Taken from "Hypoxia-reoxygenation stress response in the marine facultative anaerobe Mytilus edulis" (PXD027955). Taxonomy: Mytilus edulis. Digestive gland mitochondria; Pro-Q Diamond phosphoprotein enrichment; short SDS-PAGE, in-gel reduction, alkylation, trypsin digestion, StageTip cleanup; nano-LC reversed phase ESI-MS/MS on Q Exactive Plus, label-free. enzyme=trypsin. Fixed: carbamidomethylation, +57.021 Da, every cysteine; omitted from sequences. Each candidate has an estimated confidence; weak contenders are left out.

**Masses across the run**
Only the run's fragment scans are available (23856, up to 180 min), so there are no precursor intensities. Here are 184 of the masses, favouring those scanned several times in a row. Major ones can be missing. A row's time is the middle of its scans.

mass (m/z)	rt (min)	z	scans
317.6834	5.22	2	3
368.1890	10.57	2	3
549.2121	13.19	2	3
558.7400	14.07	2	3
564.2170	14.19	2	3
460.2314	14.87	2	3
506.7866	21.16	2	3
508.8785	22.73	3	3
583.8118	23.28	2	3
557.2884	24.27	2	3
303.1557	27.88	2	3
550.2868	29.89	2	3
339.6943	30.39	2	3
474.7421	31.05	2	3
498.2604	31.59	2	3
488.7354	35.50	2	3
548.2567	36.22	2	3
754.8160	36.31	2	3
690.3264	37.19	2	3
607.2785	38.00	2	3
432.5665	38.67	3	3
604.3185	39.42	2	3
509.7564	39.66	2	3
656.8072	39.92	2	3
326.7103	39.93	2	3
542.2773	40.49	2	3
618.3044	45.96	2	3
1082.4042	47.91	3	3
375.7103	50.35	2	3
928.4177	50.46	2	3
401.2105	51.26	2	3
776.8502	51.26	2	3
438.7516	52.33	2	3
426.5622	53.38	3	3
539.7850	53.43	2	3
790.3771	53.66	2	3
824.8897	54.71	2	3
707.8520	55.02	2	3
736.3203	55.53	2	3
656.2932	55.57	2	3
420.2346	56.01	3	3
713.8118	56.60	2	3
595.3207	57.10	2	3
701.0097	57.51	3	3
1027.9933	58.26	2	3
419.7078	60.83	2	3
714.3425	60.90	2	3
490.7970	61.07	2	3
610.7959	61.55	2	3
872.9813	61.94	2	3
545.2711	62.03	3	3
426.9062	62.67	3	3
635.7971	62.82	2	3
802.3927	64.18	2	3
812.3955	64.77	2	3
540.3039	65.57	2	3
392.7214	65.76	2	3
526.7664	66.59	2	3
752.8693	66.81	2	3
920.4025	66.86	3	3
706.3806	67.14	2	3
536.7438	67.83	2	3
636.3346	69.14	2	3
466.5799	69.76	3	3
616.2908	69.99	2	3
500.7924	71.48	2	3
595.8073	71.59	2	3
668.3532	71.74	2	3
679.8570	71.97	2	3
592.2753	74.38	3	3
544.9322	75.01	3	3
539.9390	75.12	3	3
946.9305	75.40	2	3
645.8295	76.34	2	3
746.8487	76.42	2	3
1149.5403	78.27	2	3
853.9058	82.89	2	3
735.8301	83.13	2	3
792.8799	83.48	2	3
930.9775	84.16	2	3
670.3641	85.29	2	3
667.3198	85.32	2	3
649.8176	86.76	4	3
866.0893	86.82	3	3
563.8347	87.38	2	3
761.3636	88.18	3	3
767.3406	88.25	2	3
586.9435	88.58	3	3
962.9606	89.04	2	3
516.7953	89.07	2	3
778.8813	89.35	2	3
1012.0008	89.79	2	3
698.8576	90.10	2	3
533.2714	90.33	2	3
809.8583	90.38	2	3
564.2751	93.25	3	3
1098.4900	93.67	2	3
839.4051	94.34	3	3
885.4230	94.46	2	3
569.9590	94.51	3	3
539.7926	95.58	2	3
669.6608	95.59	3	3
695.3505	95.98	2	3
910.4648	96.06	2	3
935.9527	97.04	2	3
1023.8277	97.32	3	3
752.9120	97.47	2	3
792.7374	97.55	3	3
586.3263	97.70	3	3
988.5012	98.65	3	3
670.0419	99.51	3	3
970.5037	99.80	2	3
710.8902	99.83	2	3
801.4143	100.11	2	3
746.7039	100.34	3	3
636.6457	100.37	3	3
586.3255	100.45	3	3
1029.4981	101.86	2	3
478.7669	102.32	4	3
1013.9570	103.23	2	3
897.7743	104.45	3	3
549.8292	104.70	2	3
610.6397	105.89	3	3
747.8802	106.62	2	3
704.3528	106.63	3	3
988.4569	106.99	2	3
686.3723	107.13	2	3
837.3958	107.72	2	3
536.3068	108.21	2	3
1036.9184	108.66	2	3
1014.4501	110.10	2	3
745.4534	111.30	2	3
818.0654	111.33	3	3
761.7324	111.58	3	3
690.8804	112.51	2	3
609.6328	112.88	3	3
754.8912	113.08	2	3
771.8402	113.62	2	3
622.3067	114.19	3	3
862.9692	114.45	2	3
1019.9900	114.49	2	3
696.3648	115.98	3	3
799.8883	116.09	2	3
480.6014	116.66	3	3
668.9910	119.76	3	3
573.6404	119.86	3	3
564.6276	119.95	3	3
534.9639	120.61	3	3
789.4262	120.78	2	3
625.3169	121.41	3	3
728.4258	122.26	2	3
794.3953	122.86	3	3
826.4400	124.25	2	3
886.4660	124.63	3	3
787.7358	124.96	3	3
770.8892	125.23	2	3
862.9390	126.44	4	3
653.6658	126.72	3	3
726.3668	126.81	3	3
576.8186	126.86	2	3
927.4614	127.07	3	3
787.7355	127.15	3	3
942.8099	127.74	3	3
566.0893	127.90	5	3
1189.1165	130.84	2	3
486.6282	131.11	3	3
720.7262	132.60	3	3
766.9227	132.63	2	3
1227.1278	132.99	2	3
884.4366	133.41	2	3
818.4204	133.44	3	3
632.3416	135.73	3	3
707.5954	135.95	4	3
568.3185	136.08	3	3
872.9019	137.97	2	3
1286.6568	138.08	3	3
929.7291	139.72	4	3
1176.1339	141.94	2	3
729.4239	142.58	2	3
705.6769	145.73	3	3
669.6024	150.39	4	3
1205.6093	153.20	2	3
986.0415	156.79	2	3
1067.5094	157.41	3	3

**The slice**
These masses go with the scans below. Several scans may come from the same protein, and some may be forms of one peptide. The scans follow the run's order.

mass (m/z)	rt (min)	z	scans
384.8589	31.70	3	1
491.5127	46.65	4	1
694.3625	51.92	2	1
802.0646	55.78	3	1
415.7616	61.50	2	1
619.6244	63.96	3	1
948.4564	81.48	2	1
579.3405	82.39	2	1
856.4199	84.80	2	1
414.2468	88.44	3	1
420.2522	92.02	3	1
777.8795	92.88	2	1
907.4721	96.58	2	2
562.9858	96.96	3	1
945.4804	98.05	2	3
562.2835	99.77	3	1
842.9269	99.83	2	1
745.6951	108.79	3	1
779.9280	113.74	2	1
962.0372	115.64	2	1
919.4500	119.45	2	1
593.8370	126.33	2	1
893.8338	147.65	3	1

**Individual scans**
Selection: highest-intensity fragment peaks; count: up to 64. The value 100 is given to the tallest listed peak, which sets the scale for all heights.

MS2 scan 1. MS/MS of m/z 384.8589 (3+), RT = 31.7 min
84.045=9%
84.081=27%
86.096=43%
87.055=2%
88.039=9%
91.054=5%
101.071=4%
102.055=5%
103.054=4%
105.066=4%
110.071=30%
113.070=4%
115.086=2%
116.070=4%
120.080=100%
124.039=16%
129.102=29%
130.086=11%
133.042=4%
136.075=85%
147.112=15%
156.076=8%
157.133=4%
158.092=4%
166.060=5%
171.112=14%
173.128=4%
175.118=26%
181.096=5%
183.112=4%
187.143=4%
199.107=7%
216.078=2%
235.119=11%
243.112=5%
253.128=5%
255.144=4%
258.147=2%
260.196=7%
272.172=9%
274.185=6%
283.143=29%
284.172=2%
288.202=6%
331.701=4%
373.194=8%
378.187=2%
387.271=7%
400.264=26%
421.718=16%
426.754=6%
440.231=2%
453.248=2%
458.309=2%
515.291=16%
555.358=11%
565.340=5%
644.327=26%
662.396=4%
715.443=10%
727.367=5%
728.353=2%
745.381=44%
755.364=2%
Assignments: 175.118 -> y1, 272.172 -> y2, 400.264 -> y3, 515.291 -> y4, 258.147 -> y4 2+, 644.327 -> y5, 745.381 -> y6, 373.194 -> y6 2+, 421.718 -> y7 2+, 158.092 -> y1-NH3, 255.144 -> y2-NH3, 727.367 -> y6-H2O, 728.353 -> y6-NH3, 283.143 -> a2, 171.112 -> PT-CO internal, 181.096 -> PT-H2O internal, 199.107 -> PT internal, 84.045 -> Imm-E-H2O, 84.081 -> Imm-K-NH3, 88.039 -> Imm-D, 102.055 -> Imm-E, 120.080 -> Imm-F, 136.075 -> Imm-Y
Hits:
1. FYPTEDKPR 90%
Source protein: Large ribosomal subunit protein eL6 (MEDL_52327, A0A8S3U1X6)

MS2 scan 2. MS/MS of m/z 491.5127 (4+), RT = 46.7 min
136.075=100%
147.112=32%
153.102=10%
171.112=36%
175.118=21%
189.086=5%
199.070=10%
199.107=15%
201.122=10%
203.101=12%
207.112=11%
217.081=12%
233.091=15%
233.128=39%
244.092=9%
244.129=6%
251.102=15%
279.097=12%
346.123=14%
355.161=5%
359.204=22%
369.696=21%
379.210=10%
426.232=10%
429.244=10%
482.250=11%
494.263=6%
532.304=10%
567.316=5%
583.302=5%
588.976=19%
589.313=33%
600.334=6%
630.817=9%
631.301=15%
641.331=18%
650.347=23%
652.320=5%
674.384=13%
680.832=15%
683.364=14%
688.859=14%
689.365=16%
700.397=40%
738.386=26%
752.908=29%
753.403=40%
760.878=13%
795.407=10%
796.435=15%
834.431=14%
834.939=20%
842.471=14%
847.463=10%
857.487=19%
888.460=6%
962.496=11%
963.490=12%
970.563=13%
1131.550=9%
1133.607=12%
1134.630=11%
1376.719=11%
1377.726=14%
Assignments: 147.112 -> y1, 600.334 -> y5, 857.487 -> y7, 429.244 -> y7 2+, 970.563 -> y8, 567.316 -> y9 2+, 1376.719 -> y11, 688.859 -> y11 2+, 752.908 -> y12 2+, 834.431 -> y13 2+, 588.976 -> y14 3+, 199.107 -> b2, 795.407 -> b13 2+, 583.302 -> y5-NH3, 171.112 -> a2, 355.161 -> PEQ internal, 136.075 -> Imm-Y, 589.313 -> y14 3+ iso1, 689.365 -> y11 2+ iso1, 753.403 -> y12 2+ iso1, 834.939 -> y13 2+ iso1, 1377.726 -> y11 iso1
Hits:
1. TPPYKDQYITRPEQVK 99%
Source protein: REL (MEDL_2397, A0A8S3PVQ6)

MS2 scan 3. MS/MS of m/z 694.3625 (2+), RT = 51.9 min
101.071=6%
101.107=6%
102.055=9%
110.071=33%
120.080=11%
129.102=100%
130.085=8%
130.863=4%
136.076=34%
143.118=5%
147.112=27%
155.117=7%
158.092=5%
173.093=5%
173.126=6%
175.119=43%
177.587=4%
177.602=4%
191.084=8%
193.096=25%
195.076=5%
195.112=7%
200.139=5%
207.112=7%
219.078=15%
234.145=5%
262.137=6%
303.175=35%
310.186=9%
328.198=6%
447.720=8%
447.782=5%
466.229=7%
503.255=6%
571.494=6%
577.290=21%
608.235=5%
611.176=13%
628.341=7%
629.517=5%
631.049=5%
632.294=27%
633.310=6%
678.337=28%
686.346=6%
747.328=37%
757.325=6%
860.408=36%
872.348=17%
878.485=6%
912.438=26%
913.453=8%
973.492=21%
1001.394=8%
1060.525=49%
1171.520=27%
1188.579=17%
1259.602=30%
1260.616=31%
Assignments: 147.112 -> y1, 262.137 -> y2, 1060.525 -> y9, 1188.579 -> y10, 1259.602 -> y11, 200.139 -> b2, 328.198 -> b3, 129.102 -> y1-H2O, 130.085 -> y1-NH3, 310.186 -> b3-H2O, 101.107 -> a1, 101.071 -> Imm-Q, 102.055 -> Imm-E, 1260.616 -> y11 iso1
Hits:
1. KAQKSQTPQEDK 90%
Source protein: DUF6589 domain-containing protein (MEDL_33828, A0A8S3SQJ0)

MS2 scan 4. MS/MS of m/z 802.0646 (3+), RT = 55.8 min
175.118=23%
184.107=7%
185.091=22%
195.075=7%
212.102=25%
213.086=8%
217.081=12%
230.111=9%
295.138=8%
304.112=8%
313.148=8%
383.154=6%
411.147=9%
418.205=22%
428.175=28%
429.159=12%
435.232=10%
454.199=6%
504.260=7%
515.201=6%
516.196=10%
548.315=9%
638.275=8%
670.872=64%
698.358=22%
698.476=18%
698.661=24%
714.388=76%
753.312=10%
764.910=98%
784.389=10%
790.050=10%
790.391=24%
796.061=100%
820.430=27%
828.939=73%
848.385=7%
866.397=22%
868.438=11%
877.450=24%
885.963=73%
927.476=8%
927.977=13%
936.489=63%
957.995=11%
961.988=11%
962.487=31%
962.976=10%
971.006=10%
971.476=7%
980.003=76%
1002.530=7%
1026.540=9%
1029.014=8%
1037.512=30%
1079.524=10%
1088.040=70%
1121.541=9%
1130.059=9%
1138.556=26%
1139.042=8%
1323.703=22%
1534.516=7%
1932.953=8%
Assignments: 175.118 -> y1, 435.232 -> y3, 548.315 -> y4, 670.872 -> y11 2+, 714.388 -> y12 2+, 764.910 -> y13 2+, 828.939 -> y14 2+, 885.963 -> y15 2+, 936.489 -> y16 2+, 980.003 -> y17 2+, 1037.512 -> y18 2+, 1088.040 -> y19 2+, 1138.556 -> y20 2+, 230.111 -> b2, 418.205 -> y3-NH3, 1026.540 -> y8-NH3, 1323.703 -> y11-NH3, 820.430 -> y14-NH3 2+, 877.450 -> y15-NH3 2+, 927.476 -> y16-H2O 2+, 927.977 -> y16-NH3 2+, 971.006 -> y17-H2O 2+, 971.476 -> y17-NH3 2+, 1079.524 -> y19-NH3 2+, 1130.059 -> y20-NH3 2+, 212.102 -> b2-H2O, 213.086 -> b2-NH3, 313.148 -> b3-H2O, 428.175 -> b4-H2O, 429.159 -> b4-NH3, 515.201 -> b5-H2O, 516.196 -> b5-NH3, 796.061 -> prec-H2O 3+, 185.091 -> SP internal, 217.081 -> TD internal, 304.112 -> TDS internal
Hits:
1. QTTDSTNQTSPTVRPQNLPYR 99%
Source protein: NADH dehydrogenase [ubiquinone] iron-sulfur protein 3, mitochondrial (MEDL_313, A0A8S3PMQ7)

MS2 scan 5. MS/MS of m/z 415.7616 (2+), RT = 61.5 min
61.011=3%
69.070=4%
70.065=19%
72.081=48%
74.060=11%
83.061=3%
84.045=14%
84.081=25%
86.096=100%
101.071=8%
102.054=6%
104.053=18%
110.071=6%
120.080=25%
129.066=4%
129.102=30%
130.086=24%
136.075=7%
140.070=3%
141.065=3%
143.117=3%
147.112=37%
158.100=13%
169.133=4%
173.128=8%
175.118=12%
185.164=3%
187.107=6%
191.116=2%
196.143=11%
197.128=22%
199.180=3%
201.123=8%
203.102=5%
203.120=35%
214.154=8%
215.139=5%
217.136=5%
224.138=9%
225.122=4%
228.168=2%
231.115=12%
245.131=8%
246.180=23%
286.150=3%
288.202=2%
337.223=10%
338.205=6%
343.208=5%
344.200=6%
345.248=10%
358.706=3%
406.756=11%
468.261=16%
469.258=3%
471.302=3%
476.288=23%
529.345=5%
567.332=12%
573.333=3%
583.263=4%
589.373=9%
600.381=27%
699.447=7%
Assignments: 147.112 -> y1, 246.180 -> y2, 345.248 -> y3, 476.288 -> y4, 589.373 -> y5, 129.102 -> y1-H2O, 130.086 -> y1-NH3, 228.168 -> y2-H2O, 224.138 -> b2-H2O, 225.122 -> b2-NH3, 337.223 -> b3-H2O, 338.205 -> b3-NH3, 468.261 -> b4-H2O, 567.332 -> b5-H2O, 101.071 -> a1, 214.154 -> a2, 406.756 -> prec-H2O 2+, 203.120 -> MV-CO internal, 217.136 -> IM-CO internal, 231.115 -> MV internal, 245.131 -> IM internal, 344.200 -> IMV internal, 72.081 -> Imm-V, 84.045 -> Imm-Q-NH3, 84.081 -> Imm-K-NH3, 86.096 -> Imm-L/I, 104.053 -> Imm-M
Hits:
1. QLIMVVK 99%
Source protein: Clathrin heavy chain (MEDL_5852, A0A8S3Q3R5)

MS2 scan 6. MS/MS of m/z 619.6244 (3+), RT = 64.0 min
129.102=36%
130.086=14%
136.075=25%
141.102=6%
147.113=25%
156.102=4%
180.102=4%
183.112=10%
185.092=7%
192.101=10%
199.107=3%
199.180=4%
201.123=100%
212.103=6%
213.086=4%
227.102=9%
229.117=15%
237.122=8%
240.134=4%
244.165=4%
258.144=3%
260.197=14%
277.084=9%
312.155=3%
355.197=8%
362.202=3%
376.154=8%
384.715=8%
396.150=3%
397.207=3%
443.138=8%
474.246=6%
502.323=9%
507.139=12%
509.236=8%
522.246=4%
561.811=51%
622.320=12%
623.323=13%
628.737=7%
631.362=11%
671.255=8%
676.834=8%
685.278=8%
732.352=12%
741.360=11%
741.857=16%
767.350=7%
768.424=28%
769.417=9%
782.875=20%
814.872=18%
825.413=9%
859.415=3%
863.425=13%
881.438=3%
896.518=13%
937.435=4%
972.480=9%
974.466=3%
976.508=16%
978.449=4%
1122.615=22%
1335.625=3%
Assignments: 147.113 -> y1, 260.197 -> y2, 502.323 -> y4, 631.362 -> y5, 768.424 -> y6, 384.715 -> y6 2+, 896.518 -> y7, 1122.615 -> y9, 561.811 -> y9 2+, 676.834 -> y11 2+, 741.360 -> y12 2+, 814.872 -> y13 2+, 229.117 -> b2, 376.154 -> b3, 129.102 -> y1-H2O, 130.086 -> y1-NH3, 732.352 -> y12-H2O 2+, 782.875 -> y13-CH4SO 2+, 312.155 -> b3-CH4SO, 671.255 -> b6-CH4SO, 201.123 -> a2, 185.092 -> DP-CO internal, 199.107 -> PE-CO internal, 213.086 -> DP internal, 227.102 -> PE internal, 240.134 -> EK-H2O internal, 258.144 -> EK internal, 277.084 -> M[Oxidation]E internal, 355.197 -> PEK internal, 396.150 -> HEE internal, 507.139 -> M[Oxidation]EDD internal, 509.236 -> HEEL internal, 741.857 -> y12 2+ iso1
Hits:
1. DLM[Oxidation]EDDPEKHEELLK 99%
Source protein: 5-demethoxyubiquinone hydroxylase, mitochondrial (MEDL_43055, A0A8S3T9P7)

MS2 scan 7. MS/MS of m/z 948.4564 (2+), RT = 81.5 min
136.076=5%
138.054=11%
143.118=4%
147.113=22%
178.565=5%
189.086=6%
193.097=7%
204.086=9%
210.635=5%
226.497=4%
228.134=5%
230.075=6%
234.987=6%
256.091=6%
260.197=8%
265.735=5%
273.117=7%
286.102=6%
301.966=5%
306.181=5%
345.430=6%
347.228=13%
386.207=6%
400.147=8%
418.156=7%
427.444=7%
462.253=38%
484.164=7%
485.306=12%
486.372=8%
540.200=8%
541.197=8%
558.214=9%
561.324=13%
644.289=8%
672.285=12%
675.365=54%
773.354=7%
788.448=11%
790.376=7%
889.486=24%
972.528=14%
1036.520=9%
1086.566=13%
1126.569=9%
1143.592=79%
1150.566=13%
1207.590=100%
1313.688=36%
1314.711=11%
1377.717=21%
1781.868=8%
Assignments: 147.113 -> y1, 260.197 -> y2, 347.228 -> y3, 462.253 -> y4, 561.324 -> y5, 675.365 -> y6, 788.448 -> y7, 889.486 -> y8, 1036.520 -> y9, 1150.566 -> y10, 1207.590 -> y11, 1377.717 -> y13, 189.086 -> b2, 418.156 -> b4, 972.528 -> y9-CH4SO, 1143.592 -> y11-CH4SO, 286.102 -> b3-H2O, 400.147 -> b4-H2O, 558.214 -> b6-H2O, 672.285 -> b7-NH3, 228.134 -> IN internal, 230.075 -> DN internal, 273.117 -> NTG internal
Hits:
1. TSDNTGIGNM[Oxidation]TINVDSLK 99%
Source protein: REL (MEDL_2397, A0A8S3PVQ6)

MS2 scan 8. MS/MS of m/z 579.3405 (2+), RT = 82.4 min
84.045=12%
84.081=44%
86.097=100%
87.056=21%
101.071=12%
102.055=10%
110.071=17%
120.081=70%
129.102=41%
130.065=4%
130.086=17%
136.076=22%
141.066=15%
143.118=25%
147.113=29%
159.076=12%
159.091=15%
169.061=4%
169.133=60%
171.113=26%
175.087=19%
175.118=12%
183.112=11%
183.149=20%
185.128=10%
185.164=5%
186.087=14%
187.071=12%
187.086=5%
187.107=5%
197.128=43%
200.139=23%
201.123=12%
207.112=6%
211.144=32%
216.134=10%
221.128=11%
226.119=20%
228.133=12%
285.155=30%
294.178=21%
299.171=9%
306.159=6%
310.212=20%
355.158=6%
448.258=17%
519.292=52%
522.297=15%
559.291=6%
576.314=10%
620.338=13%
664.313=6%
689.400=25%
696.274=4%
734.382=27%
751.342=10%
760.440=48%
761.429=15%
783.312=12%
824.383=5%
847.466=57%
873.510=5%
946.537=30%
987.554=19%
Assignments: 147.113 -> y1, 448.258 -> y4, 576.314 -> y5, 689.400 -> y6, 760.440 -> y7, 987.554 -> y9, 171.113 -> b2, 285.155 -> b3, 129.102 -> y1-H2O, 130.086 -> y1-NH3, 559.291 -> y5-NH3, 143.118 -> a2, 299.171 -> ANI internal, 84.045 -> Imm-Q-NH3, 84.081 -> Imm-K-NH3, 86.097 -> Imm-L/I, 87.056 -> Imm-N, 101.071 -> Imm-Q
Hits:
1. VANIALQMGLK 99%
Source protein: long-chain-fatty-acid--CoA ligase (MEDL_19201, A0A8S3R9D1)

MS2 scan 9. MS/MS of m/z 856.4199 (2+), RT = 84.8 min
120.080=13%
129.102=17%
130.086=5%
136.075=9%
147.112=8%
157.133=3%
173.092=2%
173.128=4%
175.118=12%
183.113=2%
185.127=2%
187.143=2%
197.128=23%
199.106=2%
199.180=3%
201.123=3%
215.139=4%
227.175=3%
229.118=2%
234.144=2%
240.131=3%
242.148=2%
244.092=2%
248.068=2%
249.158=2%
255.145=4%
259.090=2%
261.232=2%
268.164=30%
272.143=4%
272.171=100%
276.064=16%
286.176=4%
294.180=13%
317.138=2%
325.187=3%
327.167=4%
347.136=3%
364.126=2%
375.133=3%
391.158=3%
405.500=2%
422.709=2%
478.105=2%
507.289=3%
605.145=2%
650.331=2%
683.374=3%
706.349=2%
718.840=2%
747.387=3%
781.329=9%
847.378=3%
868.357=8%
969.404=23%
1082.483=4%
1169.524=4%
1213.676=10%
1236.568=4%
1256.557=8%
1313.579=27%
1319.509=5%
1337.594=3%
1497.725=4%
Assignments: 175.118 -> y1, 272.171 -> y2, 781.329 -> y6, 868.357 -> y7, 969.404 -> y8, 1082.483 -> y9, 1169.524 -> y10, 1256.557 -> y11, 1313.579 -> y12, 215.139 -> b2, 286.176 -> b3, 255.145 -> y2-NH3, 197.128 -> b2-H2O, 268.164 -> b3-H2O, 187.143 -> a2, 157.133 -> AI-CO internal, 173.092 -> TA internal, 173.128 -> SI-CO internal, 183.113 -> SI-H2O internal, 185.127 -> AI internal, 201.123 -> SI internal, 242.148 -> AIG internal, 248.068 -> CD-CO internal, 276.064 -> CD internal, 136.075 -> Imm-Y
Hits:
1. LTAIGSSITSYACDPR 99%
Source protein: TCTEX1D2 (MEDL_66302, A0A8S3VBT0)

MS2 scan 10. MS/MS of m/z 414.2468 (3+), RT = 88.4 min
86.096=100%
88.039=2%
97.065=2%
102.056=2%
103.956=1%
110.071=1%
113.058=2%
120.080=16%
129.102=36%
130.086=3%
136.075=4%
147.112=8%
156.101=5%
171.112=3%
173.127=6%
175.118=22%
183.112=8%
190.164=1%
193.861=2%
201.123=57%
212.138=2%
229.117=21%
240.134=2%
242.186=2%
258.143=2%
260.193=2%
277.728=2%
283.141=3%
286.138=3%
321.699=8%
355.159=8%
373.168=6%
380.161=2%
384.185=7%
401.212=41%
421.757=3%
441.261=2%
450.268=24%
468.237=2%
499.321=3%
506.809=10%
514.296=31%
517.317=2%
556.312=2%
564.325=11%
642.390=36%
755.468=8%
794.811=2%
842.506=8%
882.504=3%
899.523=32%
Assignments: 175.118 -> y1, 401.212 -> y3, 514.296 -> y4, 642.390 -> y5, 321.699 -> y5 2+, 755.468 -> y6, 842.506 -> y7, 421.757 -> y7 2+, 899.523 -> y8, 450.268 -> y8 2+, 506.809 -> y9 2+, 564.325 -> y10 2+, 229.117 -> b2, 384.185 -> y3-NH3, 882.504 -> y8-NH3, 441.261 -> y8-H2O 2+, 201.123 -> a2, 171.112 -> IG internal, 240.134 -> IGS-H2O internal, 242.186 -> IK internal, 258.143 -> IGS internal, 286.138 -> DIG internal, 373.168 -> DIGS internal, 86.096 -> Imm-L/I, 88.039 -> Imm-D, 102.056 -> Imm-E
Hits:
1. IDIGSIKLPER 99%
Source protein: Large ribosomal subunit protein eL6 (MEDL_52327, A0A8S3U1X6)

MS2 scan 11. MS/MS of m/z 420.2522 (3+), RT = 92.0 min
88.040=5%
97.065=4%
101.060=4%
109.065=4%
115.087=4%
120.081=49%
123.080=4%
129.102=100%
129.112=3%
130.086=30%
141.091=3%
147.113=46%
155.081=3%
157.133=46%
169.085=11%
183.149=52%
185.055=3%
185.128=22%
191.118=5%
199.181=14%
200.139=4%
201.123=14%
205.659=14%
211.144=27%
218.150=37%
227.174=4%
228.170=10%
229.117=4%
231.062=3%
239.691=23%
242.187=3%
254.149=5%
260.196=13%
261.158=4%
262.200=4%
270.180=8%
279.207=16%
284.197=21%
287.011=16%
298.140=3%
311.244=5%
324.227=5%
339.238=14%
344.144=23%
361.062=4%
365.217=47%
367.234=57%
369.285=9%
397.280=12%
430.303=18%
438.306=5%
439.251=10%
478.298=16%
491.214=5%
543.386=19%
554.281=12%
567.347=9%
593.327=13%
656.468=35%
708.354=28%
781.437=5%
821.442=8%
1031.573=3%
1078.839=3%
Assignments: 147.113 -> y1, 218.150 -> y2, 365.217 -> y3, 478.298 -> y4, 593.327 -> y5, 708.354 -> y6, 821.442 -> y7, 1031.573 -> y9, 228.170 -> b2, 438.306 -> b4, 781.437 -> b7, 129.102 -> y1-H2O, 130.086 -> y1-NH3, 200.139 -> y2-H2O, 201.123 -> y2-NH3, 211.144 -> b2-NH3, 439.251 -> b8-NH3 2+, 324.227 -> PII internal, 339.238 -> KPI internal, 344.144 -> IDD internal, 491.214 -> DDIF internal, 554.281 -> PIIDD internal, 88.040 -> Imm-D, 120.081 -> Imm-F
Hits:
1. VKPIIDDIFAK 99%
Source protein: TCTEX1D2 (MEDL_66302, A0A8S3VBT0)

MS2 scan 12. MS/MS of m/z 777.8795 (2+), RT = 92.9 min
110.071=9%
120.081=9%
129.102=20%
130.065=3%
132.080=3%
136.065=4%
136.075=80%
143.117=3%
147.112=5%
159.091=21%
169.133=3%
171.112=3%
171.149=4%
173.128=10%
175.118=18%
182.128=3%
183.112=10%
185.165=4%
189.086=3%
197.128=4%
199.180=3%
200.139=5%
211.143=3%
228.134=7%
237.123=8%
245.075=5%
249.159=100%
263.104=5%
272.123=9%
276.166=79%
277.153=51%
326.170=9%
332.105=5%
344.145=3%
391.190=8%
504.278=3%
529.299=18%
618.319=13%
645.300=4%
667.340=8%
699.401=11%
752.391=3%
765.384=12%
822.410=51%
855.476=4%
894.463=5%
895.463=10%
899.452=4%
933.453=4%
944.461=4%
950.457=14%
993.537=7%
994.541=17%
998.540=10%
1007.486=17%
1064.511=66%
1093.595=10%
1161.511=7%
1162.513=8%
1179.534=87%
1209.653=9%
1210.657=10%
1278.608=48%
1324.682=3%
Assignments: 175.118 -> y1, 391.190 -> y3, 504.278 -> y4, 618.319 -> y5, 765.384 -> y6, 822.410 -> y7, 950.457 -> y8, 1007.486 -> y9, 1064.511 -> y10, 1179.534 -> y11, 1278.608 -> y12, 277.153 -> b2, 933.453 -> y8-NH3, 1161.511 -> y11-H2O, 1162.513 -> y11-NH3, 249.159 -> a2, 200.139 -> NI-CO internal, 228.134 -> NI internal, 272.123 -> VDG internal, 120.081 -> Imm-F, 136.075 -> Imm-Y
Hits:
1. YLVDGGQGFNID[Methyl]SR 55%
2. YLVDGGQGFNIDSR[Methyl] 20%
Source protein: E1.1.1.30 (MEDL_68122, A0A8S3VNQ2), if the peptide is right

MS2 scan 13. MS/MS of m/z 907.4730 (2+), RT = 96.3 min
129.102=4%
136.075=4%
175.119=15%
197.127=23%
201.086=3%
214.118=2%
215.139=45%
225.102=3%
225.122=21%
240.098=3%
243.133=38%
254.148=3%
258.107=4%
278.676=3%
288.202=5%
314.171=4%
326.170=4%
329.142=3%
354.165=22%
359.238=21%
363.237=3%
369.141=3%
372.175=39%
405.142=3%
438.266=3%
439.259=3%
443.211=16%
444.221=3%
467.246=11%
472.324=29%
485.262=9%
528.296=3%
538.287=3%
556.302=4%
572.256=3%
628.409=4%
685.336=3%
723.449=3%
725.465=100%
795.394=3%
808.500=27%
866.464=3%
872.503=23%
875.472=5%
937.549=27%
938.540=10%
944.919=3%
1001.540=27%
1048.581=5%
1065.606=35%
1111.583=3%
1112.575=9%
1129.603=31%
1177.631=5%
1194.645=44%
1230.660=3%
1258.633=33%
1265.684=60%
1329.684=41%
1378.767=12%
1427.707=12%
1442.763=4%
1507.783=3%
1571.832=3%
Assignments: 175.119 -> y1, 288.202 -> y2, 359.238 -> y3, 472.324 -> y4, 628.409 -> y6, 725.465 -> y7, 872.503 -> y8, 1001.540 -> y9, 1129.603 -> y10, 1258.633 -> y11, 1329.684 -> y12, 1442.763 -> y13, 243.133 -> b2, 372.175 -> b3, 485.262 -> b4, 556.302 -> b5, 685.336 -> b6, 808.500 -> y8-CH4SO, 937.549 -> y9-CH4SO, 1065.606 -> y10-CH4SO, 1111.583 -> y10-H2O, 1112.575 -> y10-NH3, 1194.645 -> y11-CH4SO, 1265.684 -> y12-CH4SO, 1378.767 -> y13-CH4SO, 225.122 -> b2-H2O, 354.165 -> b3-H2O, 467.246 -> b4-H2O, 538.287 -> b5-H2O, 795.394 -> b7-H2O, 215.139 -> a2, 875.472 -> prec-CH4SO 2+, 201.086 -> AE internal, 240.098 -> EQ-H2O internal, 254.148 -> PGV internal, 258.107 -> EQ internal, 314.171 -> EIA internal, 329.142 -> AEQ internal, 405.142 -> QEM[Oxidation] internal, 443.211 -> EIAE internal
Hits:
1. EIEIAEQEM[Oxidation]PGVIALR 99%
Source protein: Adenosylhomocysteinase (MEDL_33591, A0A8S3SIQ8)

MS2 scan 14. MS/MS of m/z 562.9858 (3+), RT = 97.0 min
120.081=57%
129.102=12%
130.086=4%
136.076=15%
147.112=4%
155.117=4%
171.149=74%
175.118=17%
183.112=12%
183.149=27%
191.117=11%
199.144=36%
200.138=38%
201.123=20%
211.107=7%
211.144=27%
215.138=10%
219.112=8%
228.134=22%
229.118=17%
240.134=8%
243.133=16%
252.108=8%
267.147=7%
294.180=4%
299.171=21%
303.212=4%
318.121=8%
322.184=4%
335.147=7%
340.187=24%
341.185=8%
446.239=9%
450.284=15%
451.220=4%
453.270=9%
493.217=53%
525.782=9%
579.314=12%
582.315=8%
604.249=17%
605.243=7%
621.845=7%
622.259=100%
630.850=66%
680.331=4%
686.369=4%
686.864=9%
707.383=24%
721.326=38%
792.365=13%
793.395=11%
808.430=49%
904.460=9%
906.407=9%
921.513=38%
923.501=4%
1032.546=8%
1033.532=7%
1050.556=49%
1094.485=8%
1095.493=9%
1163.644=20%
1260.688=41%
Assignments: 147.112 -> y1, 303.212 -> y2, 450.284 -> y3, 579.314 -> y4, 707.383 -> y5, 808.430 -> y6, 921.513 -> y7, 1050.556 -> y8, 525.782 -> y8 2+, 1163.644 -> y9, 582.315 -> y9 2+, 1260.688 -> y10, 630.850 -> y10 2+, 199.144 -> b2, 129.102 -> y1-H2O, 130.086 -> y1-NH3, 1032.546 -> y8-H2O, 1033.532 -> y8-NH3, 621.845 -> y10-H2O 2+, 686.369 -> y11-H2O 2+, 686.864 -> y11-NH3 2+, 171.149 -> a2, 183.149 -> PL-CO internal, 201.123 -> VE-CO internal, 211.107 -> VE-H2O internal, 211.144 -> PL internal, 215.138 -> LT internal, 229.118 -> VE internal, 243.133 -> LE internal, 340.187 -> EPL internal, 453.270 -> PLEL internal, 120.081 -> Imm-F
Hits:
1. VVVEPLELTQEFRK 99%
Source protein: NADH dehydrogenase [ubiquinone] iron-sulfur protein 3, mitochondrial (MEDL_313, A0A8S3PMQ7)
Likely also present: NLAFFSTNAVEGTCR (3+), giving 175.118 -> y1, 228.134 -> b2, 299.171 -> b3, 335.147 -> y2, 446.239 -> b4, 493.217 -> y4, 622.259 -> y5, 721.326 -> y6, 792.365 -> y7, 906.407 -> y8, 1094.485 -> y10

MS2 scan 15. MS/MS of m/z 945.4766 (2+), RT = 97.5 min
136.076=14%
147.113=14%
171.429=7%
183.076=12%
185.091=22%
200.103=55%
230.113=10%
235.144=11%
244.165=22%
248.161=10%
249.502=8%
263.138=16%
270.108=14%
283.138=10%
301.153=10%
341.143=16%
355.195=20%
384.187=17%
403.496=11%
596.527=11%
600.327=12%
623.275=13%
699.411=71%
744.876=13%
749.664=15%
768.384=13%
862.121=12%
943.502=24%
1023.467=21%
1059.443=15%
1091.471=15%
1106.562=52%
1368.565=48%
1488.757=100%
Assignments: 147.113 -> y1, 244.165 -> y2, 600.327 -> y5, 943.502 -> y8, 1106.562 -> y9, 1488.757 -> y13, 744.876 -> y13 2+, 200.103 -> b2, 301.153 -> b3, 355.195 -> y3-NH3, 183.076 -> b2-NH3, 283.138 -> b3-H2O, 384.187 -> b4-H2O, 230.113 -> QT internal, 270.108 -> PDG internal, 136.076 -> Imm-Y
Hits:
1. AQTTPDGIYTEIVEQPK 99%
Source protein: REL (MEDL_2397, A0A8S3PVQ6)

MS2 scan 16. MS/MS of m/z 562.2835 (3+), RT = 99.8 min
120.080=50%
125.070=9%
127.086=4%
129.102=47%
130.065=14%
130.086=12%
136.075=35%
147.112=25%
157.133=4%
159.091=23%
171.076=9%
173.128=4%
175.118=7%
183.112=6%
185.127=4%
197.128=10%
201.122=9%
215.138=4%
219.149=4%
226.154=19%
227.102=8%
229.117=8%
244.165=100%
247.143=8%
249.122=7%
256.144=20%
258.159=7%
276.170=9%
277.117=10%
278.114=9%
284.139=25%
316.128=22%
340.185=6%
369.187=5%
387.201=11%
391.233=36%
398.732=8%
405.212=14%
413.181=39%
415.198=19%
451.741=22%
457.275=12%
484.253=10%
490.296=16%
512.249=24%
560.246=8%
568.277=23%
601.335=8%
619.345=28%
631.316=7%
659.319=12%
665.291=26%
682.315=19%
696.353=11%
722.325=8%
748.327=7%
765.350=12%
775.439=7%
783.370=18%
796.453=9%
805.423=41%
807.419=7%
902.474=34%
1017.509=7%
Assignments: 147.112 -> y1, 244.165 -> y2, 391.233 -> y3, 490.296 -> y4, 619.345 -> y5, 805.423 -> y6, 902.474 -> y7, 451.741 -> y7 2+, 276.170 -> b2, 405.212 -> b3, 568.277 -> b4, 682.315 -> b5, 783.370 -> b6, 129.102 -> y1-H2O, 130.086 -> y1-NH3, 226.154 -> y2-H2O, 601.335 -> y5-H2O, 258.159 -> b2-H2O, 387.201 -> b3-H2O, 665.291 -> b5-NH3, 765.350 -> b6-H2O, 201.122 -> EV-CO internal, 219.149 -> VF-CO internal, 229.117 -> EV internal, 247.143 -> VF internal, 249.122 -> FE-CO internal, 256.144 -> PW-CO internal, 277.117 -> FE internal, 278.114 -> YN internal, 284.139 -> PW internal, 316.128 -> WE internal, 413.181 -> PWE internal, 415.198 -> WEV internal, 512.249 -> PWEV internal, 659.319 -> PWEVF internal, 120.080 -> Imm-F, 136.075 -> Imm-Y, 159.091 -> Imm-W
Hits:
1. KFEYNTPWEVFPK 99%
Source protein: NADH dehydrogenase [ubiquinone] iron-sulfur protein 3, mitochondrial (MEDL_313, A0A8S3PMQ7)

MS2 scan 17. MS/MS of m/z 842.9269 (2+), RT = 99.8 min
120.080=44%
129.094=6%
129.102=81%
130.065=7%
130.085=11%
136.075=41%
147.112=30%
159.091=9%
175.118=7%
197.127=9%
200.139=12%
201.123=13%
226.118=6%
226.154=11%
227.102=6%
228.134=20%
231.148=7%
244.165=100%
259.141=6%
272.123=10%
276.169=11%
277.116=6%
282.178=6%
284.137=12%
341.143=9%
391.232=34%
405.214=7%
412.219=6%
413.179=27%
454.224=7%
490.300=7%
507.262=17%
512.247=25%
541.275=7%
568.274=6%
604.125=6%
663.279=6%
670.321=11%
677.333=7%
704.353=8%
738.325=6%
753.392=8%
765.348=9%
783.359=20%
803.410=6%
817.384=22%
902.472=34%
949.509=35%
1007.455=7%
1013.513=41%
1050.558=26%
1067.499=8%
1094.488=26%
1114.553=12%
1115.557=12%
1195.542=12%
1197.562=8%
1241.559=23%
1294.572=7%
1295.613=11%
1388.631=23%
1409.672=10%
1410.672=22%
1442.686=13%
The same neutral mass as scan 16, at another charge and at about the same time. Shared peaks include scan 16's b3, b4, b6, y1, y2, y3, y4 and y7.
Assignments: 147.112 -> y1, 244.165 -> y2, 391.232 -> y3, 490.300 -> y4, 902.472 -> y7, 1409.672 -> y11, 276.169 -> b2, 405.214 -> b3, 568.274 -> b4, 783.359 -> b6, 1195.542 -> b9, 129.102 -> y1-H2O, 130.085 -> y1-NH3, 226.154 -> y2-H2O, 259.141 -> b2-NH3, 765.348 -> b6-H2O, 413.179 -> PWE internal, 512.247 -> PWEV internal, 120.080 -> Imm-F, 136.075 -> Imm-Y, 159.091 -> Imm-W
Hits:
1. KFEYNTPWEVFPK 90%
Source protein: NADH dehydrogenase [ubiquinone] iron-sulfur protein 3, mitochondrial (MEDL_313, A0A8S3PMQ7)

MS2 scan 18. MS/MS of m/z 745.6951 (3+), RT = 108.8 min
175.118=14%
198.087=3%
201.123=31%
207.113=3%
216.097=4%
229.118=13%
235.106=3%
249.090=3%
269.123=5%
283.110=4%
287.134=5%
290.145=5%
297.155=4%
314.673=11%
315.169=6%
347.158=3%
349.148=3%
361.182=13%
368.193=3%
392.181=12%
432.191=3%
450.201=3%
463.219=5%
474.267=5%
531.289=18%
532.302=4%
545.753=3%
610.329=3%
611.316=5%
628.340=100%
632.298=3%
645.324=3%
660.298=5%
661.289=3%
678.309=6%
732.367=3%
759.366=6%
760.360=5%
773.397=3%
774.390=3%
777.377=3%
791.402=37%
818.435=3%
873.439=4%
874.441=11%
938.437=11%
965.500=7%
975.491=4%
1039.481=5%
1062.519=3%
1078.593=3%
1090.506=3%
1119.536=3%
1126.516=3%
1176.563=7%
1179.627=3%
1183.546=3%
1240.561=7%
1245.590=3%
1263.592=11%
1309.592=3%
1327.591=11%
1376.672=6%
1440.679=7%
Assignments: 175.118 -> y1, 474.267 -> y4, 791.402 -> y7, 874.441 -> y17 2+, 938.437 -> b18 2+, 773.397 -> y7-H2O, 774.390 -> y7-NH3
Hits:
1. NDTRAASSSEPVIDAM[Oxidation]VDALR as its M+1 isotope 15%
2. LFVDQTMRERENAVSM[Oxidation]HR 15%
Source protein: E1.1.1.30 (MEDL_68122, A0A8S3VNQ2), if the peptide is right

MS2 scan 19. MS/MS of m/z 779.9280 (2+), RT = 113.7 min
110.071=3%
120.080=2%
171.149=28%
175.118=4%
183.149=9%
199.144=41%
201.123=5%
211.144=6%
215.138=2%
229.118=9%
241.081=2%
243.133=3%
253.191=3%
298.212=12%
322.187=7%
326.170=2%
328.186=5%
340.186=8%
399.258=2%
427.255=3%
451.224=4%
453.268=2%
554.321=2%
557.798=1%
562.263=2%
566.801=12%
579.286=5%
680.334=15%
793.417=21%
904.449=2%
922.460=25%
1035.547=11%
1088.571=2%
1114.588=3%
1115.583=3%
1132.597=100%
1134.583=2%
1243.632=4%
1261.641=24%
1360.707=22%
Relative to scan 14, this peptide measures about 128.09 Da lighter. Shared peaks include scan 14's b2. Moved by the same mass: that scan's y2 to 175.118 (y1 here), y3 to 322.187 (y2 here), y4 to 451.224 (y3 here), y5 to 579.286 (y4 here), y6 to 680.334 (y5 here).
Assignments: 175.118 -> y1, 322.187 -> y2, 451.224 -> y3, 579.286 -> y4, 680.334 -> y5, 793.417 -> y6, 922.460 -> y7, 1035.547 -> y8, 1132.597 -> y9, 566.801 -> y9 2+, 1261.641 -> y10, 1360.707 -> y11, 199.144 -> b2, 298.212 -> b3, 427.255 -> b4, 562.263 -> y4-NH3, 904.449 -> y7-H2O, 1114.588 -> y9-H2O, 557.798 -> y9-H2O 2+, 1243.632 -> y10-H2O, 171.149 -> a2, 399.258 -> a4, 183.149 -> PL-CO internal, 201.123 -> VE-CO internal, 211.144 -> PL internal, 215.138 -> LT internal, 229.118 -> VE internal, 243.133 -> LE internal, 326.170 -> VEP internal, 328.186 -> VVE internal, 340.186 -> EPL internal, 453.268 -> PLEL internal, 554.321 -> PLELT internal, 120.080 -> Imm-F, 1115.583 -> y9-H2O iso1
Hits:
1. VVVEPLELTQEFR 99%
Source protein: NADH dehydrogenase [ubiquinone] iron-sulfur protein 3, mitochondrial (MEDL_313, A0A8S3PMQ7)

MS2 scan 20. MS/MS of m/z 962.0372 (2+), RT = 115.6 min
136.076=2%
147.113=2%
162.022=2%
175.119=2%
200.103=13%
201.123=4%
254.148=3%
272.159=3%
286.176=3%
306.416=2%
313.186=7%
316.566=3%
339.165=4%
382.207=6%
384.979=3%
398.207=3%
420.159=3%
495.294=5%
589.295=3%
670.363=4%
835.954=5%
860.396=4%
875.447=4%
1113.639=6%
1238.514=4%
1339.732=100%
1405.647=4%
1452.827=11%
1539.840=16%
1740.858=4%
Assignments: 175.119 -> y1, 1113.639 -> y9, 1339.732 -> y11, 670.363 -> y11 2+, 1452.827 -> y12, 1539.840 -> y13, 200.103 -> b2, 313.186 -> b3, 201.123 -> SL internal, 254.148 -> LAS-H2O internal, 272.159 -> LAS internal
Hits:
1. AQLASLPETLQNQLLQR 90%
Source protein: REL (MEDL_2397, A0A8S3PVQ6)

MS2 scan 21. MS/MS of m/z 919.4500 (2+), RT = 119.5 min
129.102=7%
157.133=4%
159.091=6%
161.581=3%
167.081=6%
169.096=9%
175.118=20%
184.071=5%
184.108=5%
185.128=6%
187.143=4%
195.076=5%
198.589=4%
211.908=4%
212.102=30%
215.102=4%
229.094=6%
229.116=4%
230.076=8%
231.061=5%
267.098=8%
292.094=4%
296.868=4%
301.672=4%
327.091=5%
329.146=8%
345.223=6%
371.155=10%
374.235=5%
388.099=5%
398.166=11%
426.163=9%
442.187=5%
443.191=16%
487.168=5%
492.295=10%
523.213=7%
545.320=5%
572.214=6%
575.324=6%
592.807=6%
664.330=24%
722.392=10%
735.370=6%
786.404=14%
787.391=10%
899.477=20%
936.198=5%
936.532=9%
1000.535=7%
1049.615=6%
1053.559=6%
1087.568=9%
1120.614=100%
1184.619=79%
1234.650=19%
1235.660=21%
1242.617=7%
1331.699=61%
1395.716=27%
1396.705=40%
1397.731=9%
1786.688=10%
Assignments: 175.118 -> y1, 345.223 -> y3, 492.295 -> y4, 786.404 -> y6, 899.477 -> y7, 1000.535 -> y8, 1087.568 -> y9, 1184.619 -> y10, 592.807 -> y10 2+, 1395.716 -> y12, 215.102 -> b2, 329.146 -> b3, 443.191 -> b4, 936.532 -> y8-CH4SO, 1120.614 -> y10-CH4SO, 426.163 -> b4-NH3, 523.213 -> b5-NH3
Hits:
1. VDNNPNPSTLFM[Oxidation]FAVR 99%
Source protein: Clathrin heavy chain (MEDL_5852, A0A8S3Q3R5)

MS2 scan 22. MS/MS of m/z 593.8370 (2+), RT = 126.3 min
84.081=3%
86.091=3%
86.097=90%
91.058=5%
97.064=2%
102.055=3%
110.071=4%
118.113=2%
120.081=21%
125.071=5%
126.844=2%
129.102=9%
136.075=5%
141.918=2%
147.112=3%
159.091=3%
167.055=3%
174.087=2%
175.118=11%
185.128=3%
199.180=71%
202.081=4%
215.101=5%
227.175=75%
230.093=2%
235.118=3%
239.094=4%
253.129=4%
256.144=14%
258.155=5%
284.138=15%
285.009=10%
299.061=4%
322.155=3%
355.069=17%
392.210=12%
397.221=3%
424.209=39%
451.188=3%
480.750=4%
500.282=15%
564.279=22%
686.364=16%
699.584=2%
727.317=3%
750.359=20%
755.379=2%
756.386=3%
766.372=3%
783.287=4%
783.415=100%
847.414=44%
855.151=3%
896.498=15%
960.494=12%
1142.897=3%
Assignments: 175.118 -> y1, 322.155 -> y2, 564.279 -> y4, 750.359 -> y5, 847.414 -> y6, 424.209 -> y6 2+, 960.494 -> y7, 480.750 -> y7 2+, 227.175 -> b2, 258.155 -> y2-CH4SO, 500.282 -> y4-CH4SO, 686.364 -> y5-CH4SO, 783.415 -> y6-CH4SO, 392.210 -> y6-CH4SO 2+, 896.498 -> y7-CH4SO, 199.180 -> a2, 256.144 -> PW-CO internal, 284.138 -> PW internal, 397.221 -> LPW internal, 86.097 -> Imm-L/I, 102.055 -> Imm-E, 159.091 -> Imm-W
Hits:
1. LLLPWLEM[Oxidation]R 99%
Source protein: Clathrin heavy chain (MEDL_5852, A0A8S3Q3R5)

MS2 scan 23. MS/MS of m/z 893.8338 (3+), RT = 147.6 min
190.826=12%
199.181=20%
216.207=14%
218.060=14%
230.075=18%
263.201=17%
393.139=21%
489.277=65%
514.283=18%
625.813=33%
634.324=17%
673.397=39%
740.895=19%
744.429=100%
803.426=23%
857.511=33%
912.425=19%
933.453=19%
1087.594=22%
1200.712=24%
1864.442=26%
Assignments: 489.277 -> y5, 673.397 -> y7, 744.429 -> y8, 857.511 -> y9, 1087.594 -> y11, 1200.712 -> y12, 634.324 -> b12 2+, 625.813 -> b12-NH3 2+, 199.181 -> a2, 218.060 -> GC internal
Hits:
1. IIGCTHITAQTAVLIETLAALGASVR 90%
Source protein: Adenosylhomocysteinase (MEDL_33591, A0A8S3SIQ8)

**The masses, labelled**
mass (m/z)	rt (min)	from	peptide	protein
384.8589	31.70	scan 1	FYPTEDKPR	Large ribosomal subunit protein eL6 (A0A8S3U1X6)
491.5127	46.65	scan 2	TPPYKDQYITRPEQVK	REL (A0A8S3PVQ6)
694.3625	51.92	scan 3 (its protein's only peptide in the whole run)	KAQKSQTPQEDK	DUF6589 domain-containing protein (A0A8S3SQJ0) (rests on one peptide)
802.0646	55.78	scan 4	QTTDSTNQTSPTVRPQNLPYR	NADH dehydrogenase [ubiquinone] iron-sulfur protein 3, mitochondrial (A0A8S3PMQ7)
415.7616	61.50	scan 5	QLIMVVK	Clathrin heavy chain (A0A8S3Q3R5)
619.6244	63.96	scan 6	DLM[Oxidation]EDDPEKHEELLK	5-demethoxyubiquinone hydroxylase, mitochondrial (A0A8S3T9P7)
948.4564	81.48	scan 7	TSDNTGIGNM[Oxidation]TINVDSLK	REL (A0A8S3PVQ6)
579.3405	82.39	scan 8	VANIALQMGLK	long-chain-fatty-acid--CoA ligase (A0A8S3R9D1)
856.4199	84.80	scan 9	LTAIGSSITSYACDPR	TCTEX1D2 (A0A8S3VBT0)
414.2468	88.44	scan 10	IDIGSIKLPER	Large ribosomal subunit protein eL6 (A0A8S3U1X6)
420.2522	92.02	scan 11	VKPIIDDIFAK	TCTEX1D2 (A0A8S3VBT0)
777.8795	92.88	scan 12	YLVDGGQGFNID[Methyl]SR (uncertain)	E1.1.1.30 (A0A8S3VNQ2), if the peptide is right
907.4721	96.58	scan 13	EIEIAEQEM[Oxidation]PGVIALR	Adenosylhomocysteinase (A0A8S3SIQ8)
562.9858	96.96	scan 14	VVVEPLELTQEFRK	NADH dehydrogenase [ubiquinone] iron-sulfur protein 3, mitochondrial (A0A8S3PMQ7)
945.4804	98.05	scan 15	AQTTPDGIYTEIVEQPK	REL (A0A8S3PVQ6)
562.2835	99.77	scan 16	KFEYNTPWEVFPK	NADH dehydrogenase [ubiquinone] iron-sulfur protein 3, mitochondrial (A0A8S3PMQ7)
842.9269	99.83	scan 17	KFEYNTPWEVFPK	NADH dehydrogenase [ubiquinone] iron-sulfur protein 3, mitochondrial (A0A8S3PMQ7)
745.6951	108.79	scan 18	NDTRAASSSEPVIDAM[Oxidation]VDALR as its M+1 isotope (only a guess)	E1.1.1.30 (A0A8S3VNQ2), if the peptide is right
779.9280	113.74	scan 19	VVVEPLELTQEFR	NADH dehydrogenase [ubiquinone] iron-sulfur protein 3, mitochondrial (A0A8S3PMQ7)
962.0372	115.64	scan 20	AQLASLPETLQNQLLQR	REL (A0A8S3PVQ6)
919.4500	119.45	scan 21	VDNNPNPSTLFM[Oxidation]FAVR	Clathrin heavy chain (A0A8S3Q3R5)
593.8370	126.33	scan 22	LLLPWLEM[Oxidation]R	Clathrin heavy chain (A0A8S3Q3R5)
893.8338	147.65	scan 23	IIGCTHITAQTAVLIETLAALGASVR	Adenosylhomocysteinase (A0A8S3SIQ8)

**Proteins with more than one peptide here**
- Scans 1 and 10: 2 peptides of Large ribosomal subunit protein eL6 (MEDL_52327, A0A8S3U1X6). These scans cover residues 35-43 and 120-130 of its 210 residues.
- Scans 2, 7, 15 and 20: 4 peptides of REL (MEDL_2397, A0A8S3PVQ6). These scans cover residues 85-101, 333-348 and 450-484 of its 597 residues.
- Scans 4, 14, 16, 17 and 19: 4 peptides of NADH dehydrogenase [ubiquinone] iron-sulfur protein 3, mitochondrial (MEDL_313, A0A8S3PMQ7). These scans cover residues 36-56 and 220-245 of its 265 residues.
- Scans 5, 21 and 22: 3 peptides of Clathrin heavy chain (MEDL_5852, A0A8S3Q3R5). These scans cover residues 212-227, 837-843 and 863-871 of its 1706 residues.
- Scans 9 and 11: 2 peptides of TCTEX1D2 (MEDL_66302, A0A8S3VBT0). These scans cover residues 26-41 and 72-82 of its 170 residues.
- Scans 13 and 23: 2 peptides of Adenosylhomocysteinase (MEDL_33591, A0A8S3SIQ8). These scans cover residues 42-57 and 71-96 of its 453 residues.